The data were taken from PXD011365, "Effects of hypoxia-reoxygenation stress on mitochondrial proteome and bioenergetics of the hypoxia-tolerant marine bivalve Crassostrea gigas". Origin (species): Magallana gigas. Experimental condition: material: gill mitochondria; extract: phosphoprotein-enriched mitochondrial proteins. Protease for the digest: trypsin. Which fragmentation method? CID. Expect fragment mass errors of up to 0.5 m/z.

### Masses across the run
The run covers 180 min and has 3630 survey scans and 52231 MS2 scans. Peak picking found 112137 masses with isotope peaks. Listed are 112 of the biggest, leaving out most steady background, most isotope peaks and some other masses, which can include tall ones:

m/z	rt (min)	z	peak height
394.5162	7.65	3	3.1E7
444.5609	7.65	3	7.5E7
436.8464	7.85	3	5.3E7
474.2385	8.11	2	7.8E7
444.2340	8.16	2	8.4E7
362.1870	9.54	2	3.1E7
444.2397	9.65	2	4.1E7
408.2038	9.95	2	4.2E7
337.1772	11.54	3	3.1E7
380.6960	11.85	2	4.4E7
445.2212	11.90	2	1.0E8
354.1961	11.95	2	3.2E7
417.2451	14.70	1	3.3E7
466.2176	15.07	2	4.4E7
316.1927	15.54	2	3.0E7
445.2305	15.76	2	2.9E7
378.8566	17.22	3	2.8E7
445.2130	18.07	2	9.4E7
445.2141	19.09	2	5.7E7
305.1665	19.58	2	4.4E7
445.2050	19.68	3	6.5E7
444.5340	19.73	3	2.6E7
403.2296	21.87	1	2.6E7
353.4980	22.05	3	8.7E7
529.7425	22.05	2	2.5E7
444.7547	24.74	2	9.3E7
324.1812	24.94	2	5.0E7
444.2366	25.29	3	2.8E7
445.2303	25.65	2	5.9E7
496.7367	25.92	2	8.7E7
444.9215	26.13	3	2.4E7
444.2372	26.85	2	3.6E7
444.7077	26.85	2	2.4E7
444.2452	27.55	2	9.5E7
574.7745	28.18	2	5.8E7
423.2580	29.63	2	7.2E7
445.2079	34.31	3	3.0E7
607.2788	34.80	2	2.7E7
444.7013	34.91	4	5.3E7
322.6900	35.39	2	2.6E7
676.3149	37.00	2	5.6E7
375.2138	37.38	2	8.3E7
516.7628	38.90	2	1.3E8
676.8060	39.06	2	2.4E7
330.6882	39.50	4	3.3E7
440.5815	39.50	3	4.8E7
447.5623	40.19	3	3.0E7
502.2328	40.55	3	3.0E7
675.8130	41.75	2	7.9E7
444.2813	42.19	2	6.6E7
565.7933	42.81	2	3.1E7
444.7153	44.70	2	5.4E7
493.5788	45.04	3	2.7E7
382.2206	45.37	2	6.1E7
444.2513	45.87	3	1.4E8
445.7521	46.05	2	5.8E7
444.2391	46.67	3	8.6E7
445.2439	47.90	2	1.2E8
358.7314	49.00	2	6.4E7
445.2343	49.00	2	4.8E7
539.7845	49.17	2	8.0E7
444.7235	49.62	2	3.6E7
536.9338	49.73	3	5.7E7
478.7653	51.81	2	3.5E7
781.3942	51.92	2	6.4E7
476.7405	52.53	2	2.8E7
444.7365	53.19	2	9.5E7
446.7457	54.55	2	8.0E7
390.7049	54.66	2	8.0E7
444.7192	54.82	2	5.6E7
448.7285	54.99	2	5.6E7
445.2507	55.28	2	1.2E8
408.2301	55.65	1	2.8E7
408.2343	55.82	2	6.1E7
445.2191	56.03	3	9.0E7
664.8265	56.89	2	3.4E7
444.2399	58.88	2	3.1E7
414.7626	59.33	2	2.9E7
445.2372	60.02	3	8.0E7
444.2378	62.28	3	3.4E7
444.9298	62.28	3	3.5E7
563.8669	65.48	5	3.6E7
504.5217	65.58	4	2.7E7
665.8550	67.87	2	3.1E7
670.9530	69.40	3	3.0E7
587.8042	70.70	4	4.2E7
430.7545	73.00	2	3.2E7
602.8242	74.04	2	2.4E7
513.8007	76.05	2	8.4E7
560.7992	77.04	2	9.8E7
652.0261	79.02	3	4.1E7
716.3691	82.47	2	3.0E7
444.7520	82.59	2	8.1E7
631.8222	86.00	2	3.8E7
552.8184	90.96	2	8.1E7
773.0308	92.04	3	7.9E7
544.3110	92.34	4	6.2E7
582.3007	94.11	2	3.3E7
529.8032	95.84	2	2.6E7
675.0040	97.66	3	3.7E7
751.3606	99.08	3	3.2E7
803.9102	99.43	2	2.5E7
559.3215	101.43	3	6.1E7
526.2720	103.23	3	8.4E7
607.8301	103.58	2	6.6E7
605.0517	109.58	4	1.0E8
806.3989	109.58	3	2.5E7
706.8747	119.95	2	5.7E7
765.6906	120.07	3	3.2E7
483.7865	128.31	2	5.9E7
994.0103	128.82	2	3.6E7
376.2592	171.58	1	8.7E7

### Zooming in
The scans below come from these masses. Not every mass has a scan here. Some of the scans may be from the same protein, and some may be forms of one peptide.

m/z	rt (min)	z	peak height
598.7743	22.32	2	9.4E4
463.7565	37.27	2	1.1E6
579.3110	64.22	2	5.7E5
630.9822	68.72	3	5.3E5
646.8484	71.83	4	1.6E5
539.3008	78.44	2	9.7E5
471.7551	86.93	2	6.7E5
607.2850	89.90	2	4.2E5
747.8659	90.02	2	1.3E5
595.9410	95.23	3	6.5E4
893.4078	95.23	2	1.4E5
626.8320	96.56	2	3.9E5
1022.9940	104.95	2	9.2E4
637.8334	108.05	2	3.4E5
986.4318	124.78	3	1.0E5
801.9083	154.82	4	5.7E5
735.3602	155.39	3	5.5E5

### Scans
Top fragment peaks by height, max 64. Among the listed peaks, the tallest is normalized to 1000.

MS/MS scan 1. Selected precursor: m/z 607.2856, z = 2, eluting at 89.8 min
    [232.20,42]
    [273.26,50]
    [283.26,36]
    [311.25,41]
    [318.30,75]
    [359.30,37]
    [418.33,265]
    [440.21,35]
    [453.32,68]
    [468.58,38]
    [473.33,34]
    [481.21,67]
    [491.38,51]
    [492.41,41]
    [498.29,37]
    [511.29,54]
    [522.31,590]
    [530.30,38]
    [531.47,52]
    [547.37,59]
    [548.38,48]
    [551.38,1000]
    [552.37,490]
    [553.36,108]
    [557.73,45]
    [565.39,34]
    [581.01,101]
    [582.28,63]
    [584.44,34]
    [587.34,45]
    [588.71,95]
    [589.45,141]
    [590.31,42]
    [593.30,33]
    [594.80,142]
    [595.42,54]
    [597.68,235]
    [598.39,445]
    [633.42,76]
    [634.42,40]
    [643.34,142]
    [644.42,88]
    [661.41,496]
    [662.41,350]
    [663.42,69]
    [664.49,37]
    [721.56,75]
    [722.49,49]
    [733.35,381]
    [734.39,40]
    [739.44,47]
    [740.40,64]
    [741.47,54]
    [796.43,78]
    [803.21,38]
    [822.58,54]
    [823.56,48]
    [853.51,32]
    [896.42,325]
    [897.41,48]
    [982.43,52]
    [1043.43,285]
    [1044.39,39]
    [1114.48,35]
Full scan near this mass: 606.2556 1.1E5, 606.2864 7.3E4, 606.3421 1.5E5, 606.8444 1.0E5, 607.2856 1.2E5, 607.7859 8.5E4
Marked peaks: y2 at 232.20 | y3 at 418.33 | y4 at 547.37 | y6 at 733.35 | y7 at 896.42 | y8 at 1043.43 | y8^2 at 522.31 | y9 at 1114.48 | b3 at 318.30 | b4 at 481.21 | b7 at 796.43 | b8 at 982.43 | y4-NH3 at 530.30 | y5-NH3 at 587.34 | a4 at 453.32 | parent-H2O^2 at 598.39 | y6 M+1 at 734.39 | y7 M+1 at 897.41 | y8 M+1 at 1044.39
Candidate: VAFYEGEWGR (prob. 99%)
From: 10-formyltetrahydrofolate dehydrogenase (A0A8W8LWV5, Magallana gigas)

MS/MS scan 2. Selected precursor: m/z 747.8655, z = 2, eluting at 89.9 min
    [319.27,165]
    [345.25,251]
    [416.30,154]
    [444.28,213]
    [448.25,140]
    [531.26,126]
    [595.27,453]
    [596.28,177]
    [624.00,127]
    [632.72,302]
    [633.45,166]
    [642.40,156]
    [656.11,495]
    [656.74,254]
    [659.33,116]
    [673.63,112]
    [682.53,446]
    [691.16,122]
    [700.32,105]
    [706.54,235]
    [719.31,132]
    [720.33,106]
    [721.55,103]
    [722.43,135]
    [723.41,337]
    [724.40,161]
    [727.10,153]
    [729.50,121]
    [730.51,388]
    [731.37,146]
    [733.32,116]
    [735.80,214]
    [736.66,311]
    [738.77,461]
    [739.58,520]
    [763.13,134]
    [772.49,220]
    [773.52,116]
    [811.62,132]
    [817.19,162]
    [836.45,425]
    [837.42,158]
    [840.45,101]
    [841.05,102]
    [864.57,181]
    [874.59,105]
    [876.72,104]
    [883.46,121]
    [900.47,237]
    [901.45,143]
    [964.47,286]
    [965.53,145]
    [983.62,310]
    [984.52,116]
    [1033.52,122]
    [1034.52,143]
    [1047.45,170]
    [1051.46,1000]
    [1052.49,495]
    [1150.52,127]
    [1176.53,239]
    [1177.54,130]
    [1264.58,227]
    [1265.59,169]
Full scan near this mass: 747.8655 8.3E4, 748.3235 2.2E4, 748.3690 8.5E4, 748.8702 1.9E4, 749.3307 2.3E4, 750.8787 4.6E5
Marked peaks: y3 at 319.27 | y4 at 448.25 | y5 at 595.27 | y6 at 723.41 | y7 at 836.45 | y8 at 964.47 | y9 at 1051.46 | y10 at 1150.52 | y11 at 1264.58 | y11^2 at 632.72 | y12^2 at 682.53 | b3 at 345.25 | b4 at 444.28 | b5 at 531.26 | b6 at 659.33 | b7 at 772.49 | b8 at 900.47 | b9 at 1047.45 | b10 at 1176.53 | y9-H2O at 1033.52 | y9-NH3 at 1034.52 | b6-NH3 at 642.40 | b8-NH3 at 883.46 | a4 at 416.30 | parent-H2O^2 at 738.77 | y5 M+1 at 596.28 | y6 M+1 at 724.40 | b7 M+1 at 773.52 | y7 M+1 at 837.42 | b8 M+1 at 901.45 | y8 M+1 at 965.53 | y9 M+1 at 1052.49 | b10 M+1 at 1177.54 | y11 M+1 at 1265.59
Candidate: MVNVSQLQFEN(+0.98)GK (prob. 95%)
From: 10-formyltetrahydrofolate dehydrogenase (A0A8W8LWV5, Magallana gigas)

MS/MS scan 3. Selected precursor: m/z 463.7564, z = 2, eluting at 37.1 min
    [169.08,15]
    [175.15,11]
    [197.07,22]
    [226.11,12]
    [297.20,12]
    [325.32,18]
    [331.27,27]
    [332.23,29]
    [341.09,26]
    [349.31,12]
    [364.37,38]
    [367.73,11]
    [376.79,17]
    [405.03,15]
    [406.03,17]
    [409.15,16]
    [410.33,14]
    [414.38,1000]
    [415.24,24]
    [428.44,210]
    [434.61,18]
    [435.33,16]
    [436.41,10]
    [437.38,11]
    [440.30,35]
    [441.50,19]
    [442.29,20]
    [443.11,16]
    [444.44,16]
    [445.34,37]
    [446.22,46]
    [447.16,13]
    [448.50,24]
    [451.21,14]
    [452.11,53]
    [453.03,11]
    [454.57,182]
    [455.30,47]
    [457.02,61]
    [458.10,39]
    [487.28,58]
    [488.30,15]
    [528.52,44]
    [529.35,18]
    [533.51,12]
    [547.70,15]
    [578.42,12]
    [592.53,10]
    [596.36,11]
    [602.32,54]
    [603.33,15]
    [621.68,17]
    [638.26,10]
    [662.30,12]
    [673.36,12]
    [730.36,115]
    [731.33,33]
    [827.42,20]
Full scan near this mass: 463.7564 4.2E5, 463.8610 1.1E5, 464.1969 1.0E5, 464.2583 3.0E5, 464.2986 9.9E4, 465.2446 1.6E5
Marked peaks: y3 at 331.27 | y5 at 487.28 | y6 at 602.32 | y8 at 730.36 | y9^2 at 414.38 | b2 at 197.07 | b5 at 440.30 | parent-H2O^2 at 454.57 | y5 M+1 at 488.30 | y6 M+1 at 603.33 | y8 M+1 at 731.33
Candidate: VPGADGVVGR (prob. 99%)
From: small monomeric GTPase (A0A8W8MZS9, Magallana gigas)

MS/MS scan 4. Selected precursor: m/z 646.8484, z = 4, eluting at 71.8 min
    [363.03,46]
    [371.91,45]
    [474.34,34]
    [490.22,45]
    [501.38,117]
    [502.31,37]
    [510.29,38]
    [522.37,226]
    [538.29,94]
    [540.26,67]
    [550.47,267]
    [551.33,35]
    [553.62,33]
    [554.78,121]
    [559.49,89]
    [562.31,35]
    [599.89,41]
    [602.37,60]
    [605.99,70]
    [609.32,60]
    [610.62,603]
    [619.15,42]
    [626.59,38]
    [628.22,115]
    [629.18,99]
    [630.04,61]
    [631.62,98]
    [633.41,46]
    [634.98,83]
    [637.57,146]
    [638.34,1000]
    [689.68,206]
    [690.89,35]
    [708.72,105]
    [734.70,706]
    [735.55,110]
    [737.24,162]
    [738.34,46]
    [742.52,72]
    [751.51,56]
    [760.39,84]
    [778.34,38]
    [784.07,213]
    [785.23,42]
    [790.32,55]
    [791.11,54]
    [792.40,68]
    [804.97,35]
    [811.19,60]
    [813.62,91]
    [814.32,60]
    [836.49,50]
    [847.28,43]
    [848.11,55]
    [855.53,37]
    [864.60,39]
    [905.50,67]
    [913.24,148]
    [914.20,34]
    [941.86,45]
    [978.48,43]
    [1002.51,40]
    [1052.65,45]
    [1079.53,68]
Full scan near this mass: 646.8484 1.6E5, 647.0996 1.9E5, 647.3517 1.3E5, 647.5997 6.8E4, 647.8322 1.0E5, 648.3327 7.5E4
Marked peaks: none made
Candidate: no confident match

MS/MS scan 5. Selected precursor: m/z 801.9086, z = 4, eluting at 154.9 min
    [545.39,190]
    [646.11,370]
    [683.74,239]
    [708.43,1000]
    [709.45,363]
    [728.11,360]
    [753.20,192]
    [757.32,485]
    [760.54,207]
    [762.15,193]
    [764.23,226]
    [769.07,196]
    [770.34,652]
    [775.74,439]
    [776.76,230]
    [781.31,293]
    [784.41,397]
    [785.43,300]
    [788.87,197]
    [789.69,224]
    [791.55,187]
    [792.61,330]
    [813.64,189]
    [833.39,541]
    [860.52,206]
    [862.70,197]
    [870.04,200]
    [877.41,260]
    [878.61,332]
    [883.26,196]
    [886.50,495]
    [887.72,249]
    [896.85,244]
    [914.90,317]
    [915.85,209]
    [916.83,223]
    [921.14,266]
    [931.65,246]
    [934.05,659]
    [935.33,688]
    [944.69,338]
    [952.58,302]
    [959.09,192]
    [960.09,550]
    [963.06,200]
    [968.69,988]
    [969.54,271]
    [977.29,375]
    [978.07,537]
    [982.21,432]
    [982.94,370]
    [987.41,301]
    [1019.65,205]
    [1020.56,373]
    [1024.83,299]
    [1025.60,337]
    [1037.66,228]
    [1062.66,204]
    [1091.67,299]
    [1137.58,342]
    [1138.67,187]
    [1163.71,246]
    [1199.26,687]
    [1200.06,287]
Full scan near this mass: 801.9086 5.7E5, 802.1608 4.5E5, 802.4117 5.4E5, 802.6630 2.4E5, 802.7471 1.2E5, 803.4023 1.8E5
Marked peaks: y5 at 545.39 | y6 at 708.43 | y8 at 878.61 | y9 at 935.33 | y11 at 1137.58 | b16^2 at 934.05 | b19^2 at 1091.67 | b20^3 at 757.32 | b21^2 at 1163.71 | b22^2 at 1199.26 | y8-H2O or b15-H2O^2 at 860.52 | y6 M+1 at 709.45 | y11 M+1 at 1138.67
Candidate: LADLMDEHREELATLESIDSGAVYTLALK isolated at M+1 (prob. 99%)
From: 10-formyltetrahydrofolate dehydrogenase (A0A8W8LWV5, Magallana gigas)

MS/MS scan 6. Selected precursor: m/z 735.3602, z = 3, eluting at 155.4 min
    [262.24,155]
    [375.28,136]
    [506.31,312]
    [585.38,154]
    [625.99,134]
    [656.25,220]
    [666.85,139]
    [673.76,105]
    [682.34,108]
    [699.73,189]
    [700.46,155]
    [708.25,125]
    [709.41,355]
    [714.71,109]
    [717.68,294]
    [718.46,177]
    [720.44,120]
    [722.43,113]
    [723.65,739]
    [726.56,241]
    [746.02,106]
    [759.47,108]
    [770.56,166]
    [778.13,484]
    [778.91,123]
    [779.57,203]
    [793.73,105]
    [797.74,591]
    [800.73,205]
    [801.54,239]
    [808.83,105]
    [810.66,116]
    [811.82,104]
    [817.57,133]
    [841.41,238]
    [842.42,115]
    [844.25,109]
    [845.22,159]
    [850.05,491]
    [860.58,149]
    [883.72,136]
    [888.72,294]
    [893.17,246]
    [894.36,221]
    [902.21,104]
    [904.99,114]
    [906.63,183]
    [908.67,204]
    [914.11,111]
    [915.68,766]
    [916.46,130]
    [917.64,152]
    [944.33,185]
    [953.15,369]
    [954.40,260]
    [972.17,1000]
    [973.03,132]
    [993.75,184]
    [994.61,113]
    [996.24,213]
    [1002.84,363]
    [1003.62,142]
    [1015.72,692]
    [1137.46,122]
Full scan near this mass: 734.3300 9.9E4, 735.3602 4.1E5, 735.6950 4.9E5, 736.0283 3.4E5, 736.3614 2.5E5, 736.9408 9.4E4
Marked peaks: none made
Candidate: unidentified

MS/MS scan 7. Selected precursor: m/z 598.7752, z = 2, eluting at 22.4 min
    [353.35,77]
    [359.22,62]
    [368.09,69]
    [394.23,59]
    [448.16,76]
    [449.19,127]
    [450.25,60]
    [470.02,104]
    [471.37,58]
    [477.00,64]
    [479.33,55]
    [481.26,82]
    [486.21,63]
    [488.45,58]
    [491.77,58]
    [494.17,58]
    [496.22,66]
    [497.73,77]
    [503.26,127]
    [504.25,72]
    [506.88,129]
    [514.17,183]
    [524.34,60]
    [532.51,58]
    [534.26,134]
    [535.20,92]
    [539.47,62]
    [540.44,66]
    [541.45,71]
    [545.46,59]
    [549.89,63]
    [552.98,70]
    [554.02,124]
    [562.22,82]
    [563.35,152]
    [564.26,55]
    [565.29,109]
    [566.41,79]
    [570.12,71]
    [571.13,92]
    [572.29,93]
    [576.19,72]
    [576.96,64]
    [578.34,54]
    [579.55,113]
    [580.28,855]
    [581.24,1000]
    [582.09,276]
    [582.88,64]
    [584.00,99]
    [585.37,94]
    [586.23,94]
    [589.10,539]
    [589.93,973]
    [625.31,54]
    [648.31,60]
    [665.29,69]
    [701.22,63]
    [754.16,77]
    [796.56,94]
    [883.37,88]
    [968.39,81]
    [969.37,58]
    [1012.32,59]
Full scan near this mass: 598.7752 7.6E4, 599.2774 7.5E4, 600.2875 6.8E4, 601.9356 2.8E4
Marked peaks: y4 at 496.22 | y5 at 625.31 | y7 at 883.37 | y8 at 1012.32 | y8^2 at 506.88 | y9^2 at 563.35 | b5 at 572.29 | b6 at 701.22 | parent-H2O^2 at 589.93
Candidate: ALEEEETM(+15.99)TK (prob. 90%)
From: 26S proteasome non-ATPase regulatory subunit 14 (CGI_10020335, K1QWX0, Magallana gigas)

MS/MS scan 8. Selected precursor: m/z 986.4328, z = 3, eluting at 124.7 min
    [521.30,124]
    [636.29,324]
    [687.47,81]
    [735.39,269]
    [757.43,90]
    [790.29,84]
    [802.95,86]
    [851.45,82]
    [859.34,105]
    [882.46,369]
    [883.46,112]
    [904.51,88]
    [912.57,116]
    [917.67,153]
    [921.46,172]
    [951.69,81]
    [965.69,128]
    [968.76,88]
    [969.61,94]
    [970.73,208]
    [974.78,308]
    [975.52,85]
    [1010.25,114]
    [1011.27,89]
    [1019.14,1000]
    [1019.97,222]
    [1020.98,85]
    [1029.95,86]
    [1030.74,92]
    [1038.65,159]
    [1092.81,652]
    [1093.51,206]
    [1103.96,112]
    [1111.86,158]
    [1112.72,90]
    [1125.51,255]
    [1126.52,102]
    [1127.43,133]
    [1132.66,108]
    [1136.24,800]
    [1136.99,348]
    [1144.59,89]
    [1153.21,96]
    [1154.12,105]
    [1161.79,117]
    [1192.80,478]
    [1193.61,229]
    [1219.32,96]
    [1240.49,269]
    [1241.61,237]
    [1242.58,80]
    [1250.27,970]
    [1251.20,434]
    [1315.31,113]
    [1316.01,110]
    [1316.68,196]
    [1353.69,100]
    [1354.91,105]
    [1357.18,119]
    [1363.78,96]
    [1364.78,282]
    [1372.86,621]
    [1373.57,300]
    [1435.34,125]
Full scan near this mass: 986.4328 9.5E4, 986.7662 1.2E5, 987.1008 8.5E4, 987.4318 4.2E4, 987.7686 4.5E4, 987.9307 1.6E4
Marked peaks: y5 at 521.30 | y6 at 636.29 | y7 at 735.39 | y8 at 882.46 | y10 at 1125.51 | y11 at 1240.49 | y12 at 1353.69 | y16^2 at 970.73 | y17^2 at 1019.14 | y18^2 at 1092.81 | y19^2 at 1136.24 | y20^2 at 1192.80 | y21^2 at 1250.27 | y23^2 at 1372.86 | b6 at 687.47 | b8 at 921.46 | b13^2 at 802.95 | b14^2 at 859.34 | b17^2 at 1038.65 | b19^2 at 1161.79 | b20^2 at 1219.32 | b23^2 or y23-H2O^2 at 1363.78 | y8 M+1 at 883.46 | y10 M+1 at 1126.52 | y11 M+1 at 1241.61
Candidate: VNNMDLSFPHQC(+71.04)FIDNEFVDSSDGR (prob. 70%)
From: 10-formyltetrahydrofolate dehydrogenase (A0A8W8LWV5, Magallana gigas), if the peptide is right

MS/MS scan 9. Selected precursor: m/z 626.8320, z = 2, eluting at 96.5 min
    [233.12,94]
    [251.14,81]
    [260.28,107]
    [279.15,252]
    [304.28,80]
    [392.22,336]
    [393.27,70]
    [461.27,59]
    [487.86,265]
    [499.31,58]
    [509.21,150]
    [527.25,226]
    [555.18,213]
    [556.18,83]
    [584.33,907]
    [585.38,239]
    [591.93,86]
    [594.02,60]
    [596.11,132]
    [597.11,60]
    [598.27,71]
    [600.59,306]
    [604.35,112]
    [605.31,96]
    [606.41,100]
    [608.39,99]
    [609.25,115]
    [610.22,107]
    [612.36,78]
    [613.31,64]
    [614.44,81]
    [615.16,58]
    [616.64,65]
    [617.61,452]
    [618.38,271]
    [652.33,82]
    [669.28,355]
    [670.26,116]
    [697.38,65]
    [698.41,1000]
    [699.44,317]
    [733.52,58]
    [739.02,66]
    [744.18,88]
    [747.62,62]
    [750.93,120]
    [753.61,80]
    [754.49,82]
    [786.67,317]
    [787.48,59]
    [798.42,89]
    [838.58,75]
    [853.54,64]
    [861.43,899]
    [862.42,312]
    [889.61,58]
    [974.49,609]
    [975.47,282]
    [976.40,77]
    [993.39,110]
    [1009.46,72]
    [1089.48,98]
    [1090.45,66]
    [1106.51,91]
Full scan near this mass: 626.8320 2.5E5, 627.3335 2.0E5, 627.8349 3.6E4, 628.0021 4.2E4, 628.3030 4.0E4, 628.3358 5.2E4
Marked peaks: y2 at 260.28 | y5 at 584.33 | y6 at 698.41 | y7 at 861.43 | y8 at 974.49 | y8^2 at 487.86 | b2 at 279.15 | b3 at 392.22 | b4 at 555.18 | b5 at 669.28 | b8 at 993.39 | b9 at 1106.51 | a2 at 251.14 | a4 at 527.25 | y9 or b9-NH3 at 1089.48 | parent-H2O^2 at 617.61 | b3 M+1 at 393.27 | b4 M+1 at 556.18 | y5 M+1 at 585.38 | b5 M+1 at 670.26 | y6 M+1 at 699.44 | y7 M+1 at 862.42 | y8 M+1 at 975.47
Candidate: YDLYNPNILK (prob. 99%)
From: Large ribosomal subunit protein bL19m (A0A8W8MXV7, Magallana gigas)

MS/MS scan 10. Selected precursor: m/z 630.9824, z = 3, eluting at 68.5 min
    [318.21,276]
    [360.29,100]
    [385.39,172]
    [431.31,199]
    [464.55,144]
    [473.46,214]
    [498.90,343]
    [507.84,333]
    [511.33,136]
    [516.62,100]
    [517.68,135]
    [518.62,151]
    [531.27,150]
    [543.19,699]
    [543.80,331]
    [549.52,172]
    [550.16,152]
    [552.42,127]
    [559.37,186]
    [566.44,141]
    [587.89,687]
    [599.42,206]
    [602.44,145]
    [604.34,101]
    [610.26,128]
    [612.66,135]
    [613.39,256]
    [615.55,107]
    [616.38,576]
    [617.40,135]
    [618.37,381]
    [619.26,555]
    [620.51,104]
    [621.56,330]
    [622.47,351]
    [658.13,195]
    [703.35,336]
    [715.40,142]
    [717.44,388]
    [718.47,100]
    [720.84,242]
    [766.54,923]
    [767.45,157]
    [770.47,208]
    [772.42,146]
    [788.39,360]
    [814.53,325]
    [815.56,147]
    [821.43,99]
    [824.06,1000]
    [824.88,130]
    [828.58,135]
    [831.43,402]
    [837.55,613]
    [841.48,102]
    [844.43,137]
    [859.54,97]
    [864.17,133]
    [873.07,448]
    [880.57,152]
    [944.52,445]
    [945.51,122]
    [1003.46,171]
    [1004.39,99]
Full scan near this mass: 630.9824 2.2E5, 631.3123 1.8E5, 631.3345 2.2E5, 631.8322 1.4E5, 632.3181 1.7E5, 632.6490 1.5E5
Marked peaks: y4 at 431.31 | y5 at 559.37 | y6 at 616.38 | y7 at 717.44 | y8 at 788.39 | y9 at 859.54 | b6 at 715.40 | b7 at 844.43 | b10^2 at 552.42 | b11^2 at 587.89 | b16^2 at 837.55 | b17^2 at 873.07 | y8-H2O at 770.47 | b16-H2O^2 at 828.58 | y6 M+1 at 617.40 | y7 M+1 at 718.47
Candidate: HGLPYFETSAATGQNVAK (prob. 99%)
From: small monomeric GTPase (A0A8W8MZS9, Magallana gigas)

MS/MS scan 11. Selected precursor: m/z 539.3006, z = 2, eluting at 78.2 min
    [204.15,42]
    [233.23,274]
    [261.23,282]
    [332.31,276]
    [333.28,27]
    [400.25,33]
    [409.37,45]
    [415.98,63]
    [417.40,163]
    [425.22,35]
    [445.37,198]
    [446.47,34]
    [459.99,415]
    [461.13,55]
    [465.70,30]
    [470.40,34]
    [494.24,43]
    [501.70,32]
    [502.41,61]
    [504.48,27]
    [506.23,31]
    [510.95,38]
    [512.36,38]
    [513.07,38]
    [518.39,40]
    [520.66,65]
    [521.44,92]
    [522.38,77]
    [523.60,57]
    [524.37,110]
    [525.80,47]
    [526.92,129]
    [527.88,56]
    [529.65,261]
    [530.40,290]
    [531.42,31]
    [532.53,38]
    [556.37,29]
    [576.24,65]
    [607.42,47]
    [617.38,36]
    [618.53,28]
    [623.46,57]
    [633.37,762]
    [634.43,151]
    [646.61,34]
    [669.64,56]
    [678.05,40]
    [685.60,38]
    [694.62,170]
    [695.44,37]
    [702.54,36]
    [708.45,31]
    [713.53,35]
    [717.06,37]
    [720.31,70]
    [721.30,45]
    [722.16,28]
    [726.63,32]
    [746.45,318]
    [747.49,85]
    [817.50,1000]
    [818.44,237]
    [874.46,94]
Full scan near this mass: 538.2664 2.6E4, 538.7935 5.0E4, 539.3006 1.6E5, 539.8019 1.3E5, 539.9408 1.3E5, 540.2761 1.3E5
Marked peaks: y2 at 204.15 | y7 at 633.37 | y8 at 746.45 | y9 at 817.50 | b2 at 261.23 | b3 at 332.31 | b4 at 445.37 | b5 at 502.41 | b6 at 617.38 | b9 at 874.46 | a2 at 233.23 | a4 at 417.40 | parent-H2O^2 at 530.40 | b4 M+1 at 446.47 | y7 M+1 at 634.43 | y8 M+1 at 747.49 | y9 M+1 at 818.44
Candidate: FLALGDSAVGK (prob. 99%)
From: small monomeric GTPase (A0A8W8MZS9, Magallana gigas)

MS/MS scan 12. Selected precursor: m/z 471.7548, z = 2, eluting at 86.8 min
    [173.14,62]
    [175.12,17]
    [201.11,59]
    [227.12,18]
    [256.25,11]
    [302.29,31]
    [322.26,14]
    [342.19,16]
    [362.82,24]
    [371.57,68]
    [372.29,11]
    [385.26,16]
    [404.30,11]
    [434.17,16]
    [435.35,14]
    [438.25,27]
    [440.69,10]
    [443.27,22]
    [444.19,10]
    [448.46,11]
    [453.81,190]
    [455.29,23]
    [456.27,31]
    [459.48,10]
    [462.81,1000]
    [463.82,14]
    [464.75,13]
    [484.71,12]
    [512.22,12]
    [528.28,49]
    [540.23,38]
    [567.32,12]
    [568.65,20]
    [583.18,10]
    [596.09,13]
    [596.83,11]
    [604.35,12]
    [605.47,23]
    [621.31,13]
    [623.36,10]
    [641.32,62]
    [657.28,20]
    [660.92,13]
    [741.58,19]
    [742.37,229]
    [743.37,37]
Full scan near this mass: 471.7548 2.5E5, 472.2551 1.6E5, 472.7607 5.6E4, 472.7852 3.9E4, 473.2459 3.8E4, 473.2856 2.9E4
Marked peaks: y4 at 540.23 | y5 at 641.32 | y6 at 742.37 | b2 at 201.11 | b3 at 302.29 | y6-H2O^2 at 362.82 | b5-H2O at 456.27 | a2 at 173.14 | parent-H2O^2 at 462.81 | y6 M+1 at 743.37
Candidate: SLTTAFFR (prob. 75%)
From: small monomeric GTPase (A0A8W8MZS9, Magallana gigas), if the peptide is right

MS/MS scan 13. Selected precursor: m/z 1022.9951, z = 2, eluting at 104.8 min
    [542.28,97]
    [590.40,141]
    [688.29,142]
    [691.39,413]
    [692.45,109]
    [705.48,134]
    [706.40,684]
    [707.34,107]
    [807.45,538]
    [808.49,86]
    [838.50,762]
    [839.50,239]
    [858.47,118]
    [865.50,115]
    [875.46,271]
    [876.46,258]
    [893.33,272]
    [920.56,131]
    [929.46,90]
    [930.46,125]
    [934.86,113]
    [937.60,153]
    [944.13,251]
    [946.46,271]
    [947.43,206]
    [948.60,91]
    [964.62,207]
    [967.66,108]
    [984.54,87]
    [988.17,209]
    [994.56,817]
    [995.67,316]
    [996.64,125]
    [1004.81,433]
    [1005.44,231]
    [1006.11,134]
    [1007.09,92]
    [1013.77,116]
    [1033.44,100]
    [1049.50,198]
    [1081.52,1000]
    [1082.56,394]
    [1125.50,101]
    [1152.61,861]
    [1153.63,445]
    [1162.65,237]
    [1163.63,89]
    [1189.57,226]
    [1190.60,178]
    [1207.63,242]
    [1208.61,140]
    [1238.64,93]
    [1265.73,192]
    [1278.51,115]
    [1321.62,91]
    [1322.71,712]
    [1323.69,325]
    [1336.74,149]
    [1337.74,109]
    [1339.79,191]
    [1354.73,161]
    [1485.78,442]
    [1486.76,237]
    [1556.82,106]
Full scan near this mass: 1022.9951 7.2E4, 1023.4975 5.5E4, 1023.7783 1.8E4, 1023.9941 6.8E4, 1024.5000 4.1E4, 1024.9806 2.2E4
Marked peaks: y5 at 590.40 | y6 at 691.39 | y7 at 838.50 | y8 at 937.60 | y9 at 994.56 | y10 at 1081.52 | y11 at 1152.61 | y12 at 1265.73 | y13 at 1322.71 | y14 at 1485.78 | y16^2 at 858.47 | y18^2 at 944.13 | b9 at 893.33 | b13 at 1207.63 | b14 at 1354.73 | b16 at 1556.82 | b6-H2O at 542.28 | b9-H2O at 875.46 | b10-H2O at 946.46 | b11-H2O at 1033.44 | b13-H2O at 1189.57 | a9 at 865.50 | y6 M+1 at 692.45 | y7 M+1 at 839.50 | y9 M+1 at 995.67 | y10 M+1 at 1082.56 | y11 M+1 at 1153.63 | b13-H2O M+1 at 1190.60 | b13 M+1 at 1208.61 | y13 M+1 at 1323.69 | y14 M+1 at 1486.76
Candidate: SANGTEYGLASGVFTTDINK (prob. 99%)
From: 10-formyltetrahydrofolate dehydrogenase (A0A8W8LWV5, Magallana gigas)

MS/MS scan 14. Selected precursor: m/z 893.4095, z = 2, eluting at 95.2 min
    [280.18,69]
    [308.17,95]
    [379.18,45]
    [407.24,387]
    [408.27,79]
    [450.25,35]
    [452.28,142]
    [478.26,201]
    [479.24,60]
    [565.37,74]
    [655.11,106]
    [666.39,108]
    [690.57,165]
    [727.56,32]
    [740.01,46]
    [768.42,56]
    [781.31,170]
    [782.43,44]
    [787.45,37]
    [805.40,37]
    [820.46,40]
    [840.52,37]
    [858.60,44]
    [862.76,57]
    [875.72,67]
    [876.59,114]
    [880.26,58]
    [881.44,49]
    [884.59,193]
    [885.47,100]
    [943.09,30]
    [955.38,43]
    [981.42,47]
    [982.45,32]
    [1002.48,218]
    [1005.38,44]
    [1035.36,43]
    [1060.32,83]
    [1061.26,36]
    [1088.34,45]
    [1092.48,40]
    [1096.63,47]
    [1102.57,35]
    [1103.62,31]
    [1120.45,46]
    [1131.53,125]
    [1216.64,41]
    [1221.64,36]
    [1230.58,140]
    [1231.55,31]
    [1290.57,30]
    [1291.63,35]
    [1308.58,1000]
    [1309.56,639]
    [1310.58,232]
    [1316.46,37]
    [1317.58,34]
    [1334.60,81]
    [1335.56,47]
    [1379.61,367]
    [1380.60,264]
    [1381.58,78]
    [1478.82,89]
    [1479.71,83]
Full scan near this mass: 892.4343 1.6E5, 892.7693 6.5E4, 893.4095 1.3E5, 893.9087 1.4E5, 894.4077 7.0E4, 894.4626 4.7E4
Marked peaks: y3 at 452.28 | y4 at 565.37 | y5 at 666.39 | y6 at 781.31 | y9 at 1096.63 | y11 at 1308.58 | y11^2 at 655.11 | y12 at 1379.61 | y12^2 at 690.57 | y13 at 1478.82 | y13^2 at 740.01 | b2 at 308.17 | b3 at 407.24 | b4 at 478.26 | b7 at 805.40 | b9 at 1005.38 | b10 at 1120.45 | b11 at 1221.64 | b12 at 1334.60 | y11-H2O at 1290.57 | y11-NH3 at 1291.63 | b7-H2O at 787.45 | b10-H2O at 1102.57 | a2 at 280.18 | a3 at 379.18 | a4 at 450.25 | a10 at 1092.48 | parent-H2O^2 at 884.59 | b3 M+1 at 408.27 | b4 M+1 at 479.24 | y6 M+1 at 782.43 | b10-H2O M+1 at 1103.62 | y11 M+1 at 1309.56 | b12 M+1 at 1335.56 | y12 M+1 at 1380.60
Candidate: C(+57.02)FVAPDDTVDTIYNR (prob. 99%)
From: 10-formyltetrahydrofolate dehydrogenase (A0A8W8LWV5, Magallana gigas)

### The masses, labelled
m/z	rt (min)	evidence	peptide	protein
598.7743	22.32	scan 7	ALEEEETM(+15.99)TK	26S proteasome non-ATPase regulatory subunit 14 (K1QWX0)
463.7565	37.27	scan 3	VPGADGVVGR	small monomeric GTPase (A0A8W8MZS9)
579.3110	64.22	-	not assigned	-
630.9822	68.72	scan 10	HGLPYFETSAATGQNVAK	small monomeric GTPase (A0A8W8MZS9)
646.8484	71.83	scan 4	not assigned	-
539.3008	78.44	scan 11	FLALGDSAVGK	small monomeric GTPase (A0A8W8MZS9)
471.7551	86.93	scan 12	SLTTAFFR (uncertain)	small monomeric GTPase (A0A8W8MZS9), if the peptide is right
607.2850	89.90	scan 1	VAFYEGEWGR	10-formyltetrahydrofolate dehydrogenase (A0A8W8LWV5)
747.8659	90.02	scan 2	MVNVSQLQFEN(+0.98)GK	10-formyltetrahydrofolate dehydrogenase (A0A8W8LWV5)
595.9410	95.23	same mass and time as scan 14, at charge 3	C(+57.02)FVAPDDTVDTIYNR	10-formyltetrahydrofolate dehydrogenase (A0A8W8LWV5)
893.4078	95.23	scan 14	C(+57.02)FVAPDDTVDTIYNR	10-formyltetrahydrofolate dehydrogenase (A0A8W8LWV5)
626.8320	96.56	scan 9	YDLYNPNILK	Large ribosomal subunit protein bL19m (A0A8W8MXV7)
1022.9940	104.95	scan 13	SANGTEYGLASGVFTTDINK	10-formyltetrahydrofolate dehydrogenase (A0A8W8LWV5)
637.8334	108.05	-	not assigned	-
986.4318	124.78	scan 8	VNNMDLSFPHQC(+71.04)FIDNEFVDSSDGR (uncertain)	10-formyltetrahydrofolate dehydrogenase (A0A8W8LWV5), if the peptide is right
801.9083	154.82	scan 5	LADLMDEHREELATLESIDSGAVYTLALK isolated at M+1	10-formyltetrahydrofolate dehydrogenase (A0A8W8LWV5)
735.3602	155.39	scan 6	not assigned	-

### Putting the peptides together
- Scans 1, 2, 5, 13 and 14: 5 peptides of 10-formyltetrahydrofolate dehydrogenase (A0A8W8LWV5, Magallana gigas). These scans cover residues 152-166, 285-297, 468-477, 490-518 and 824-843 of its 904 residues. Scan 8 may belong here too.
- Scans 3, 10 and 11: 3 peptides of small monomeric GTPase (A0A8W8MZS9, Magallana gigas). These scans cover residues 32-42, 75-84 and 175-192 of its 239 residues. Scan 12 may belong here too.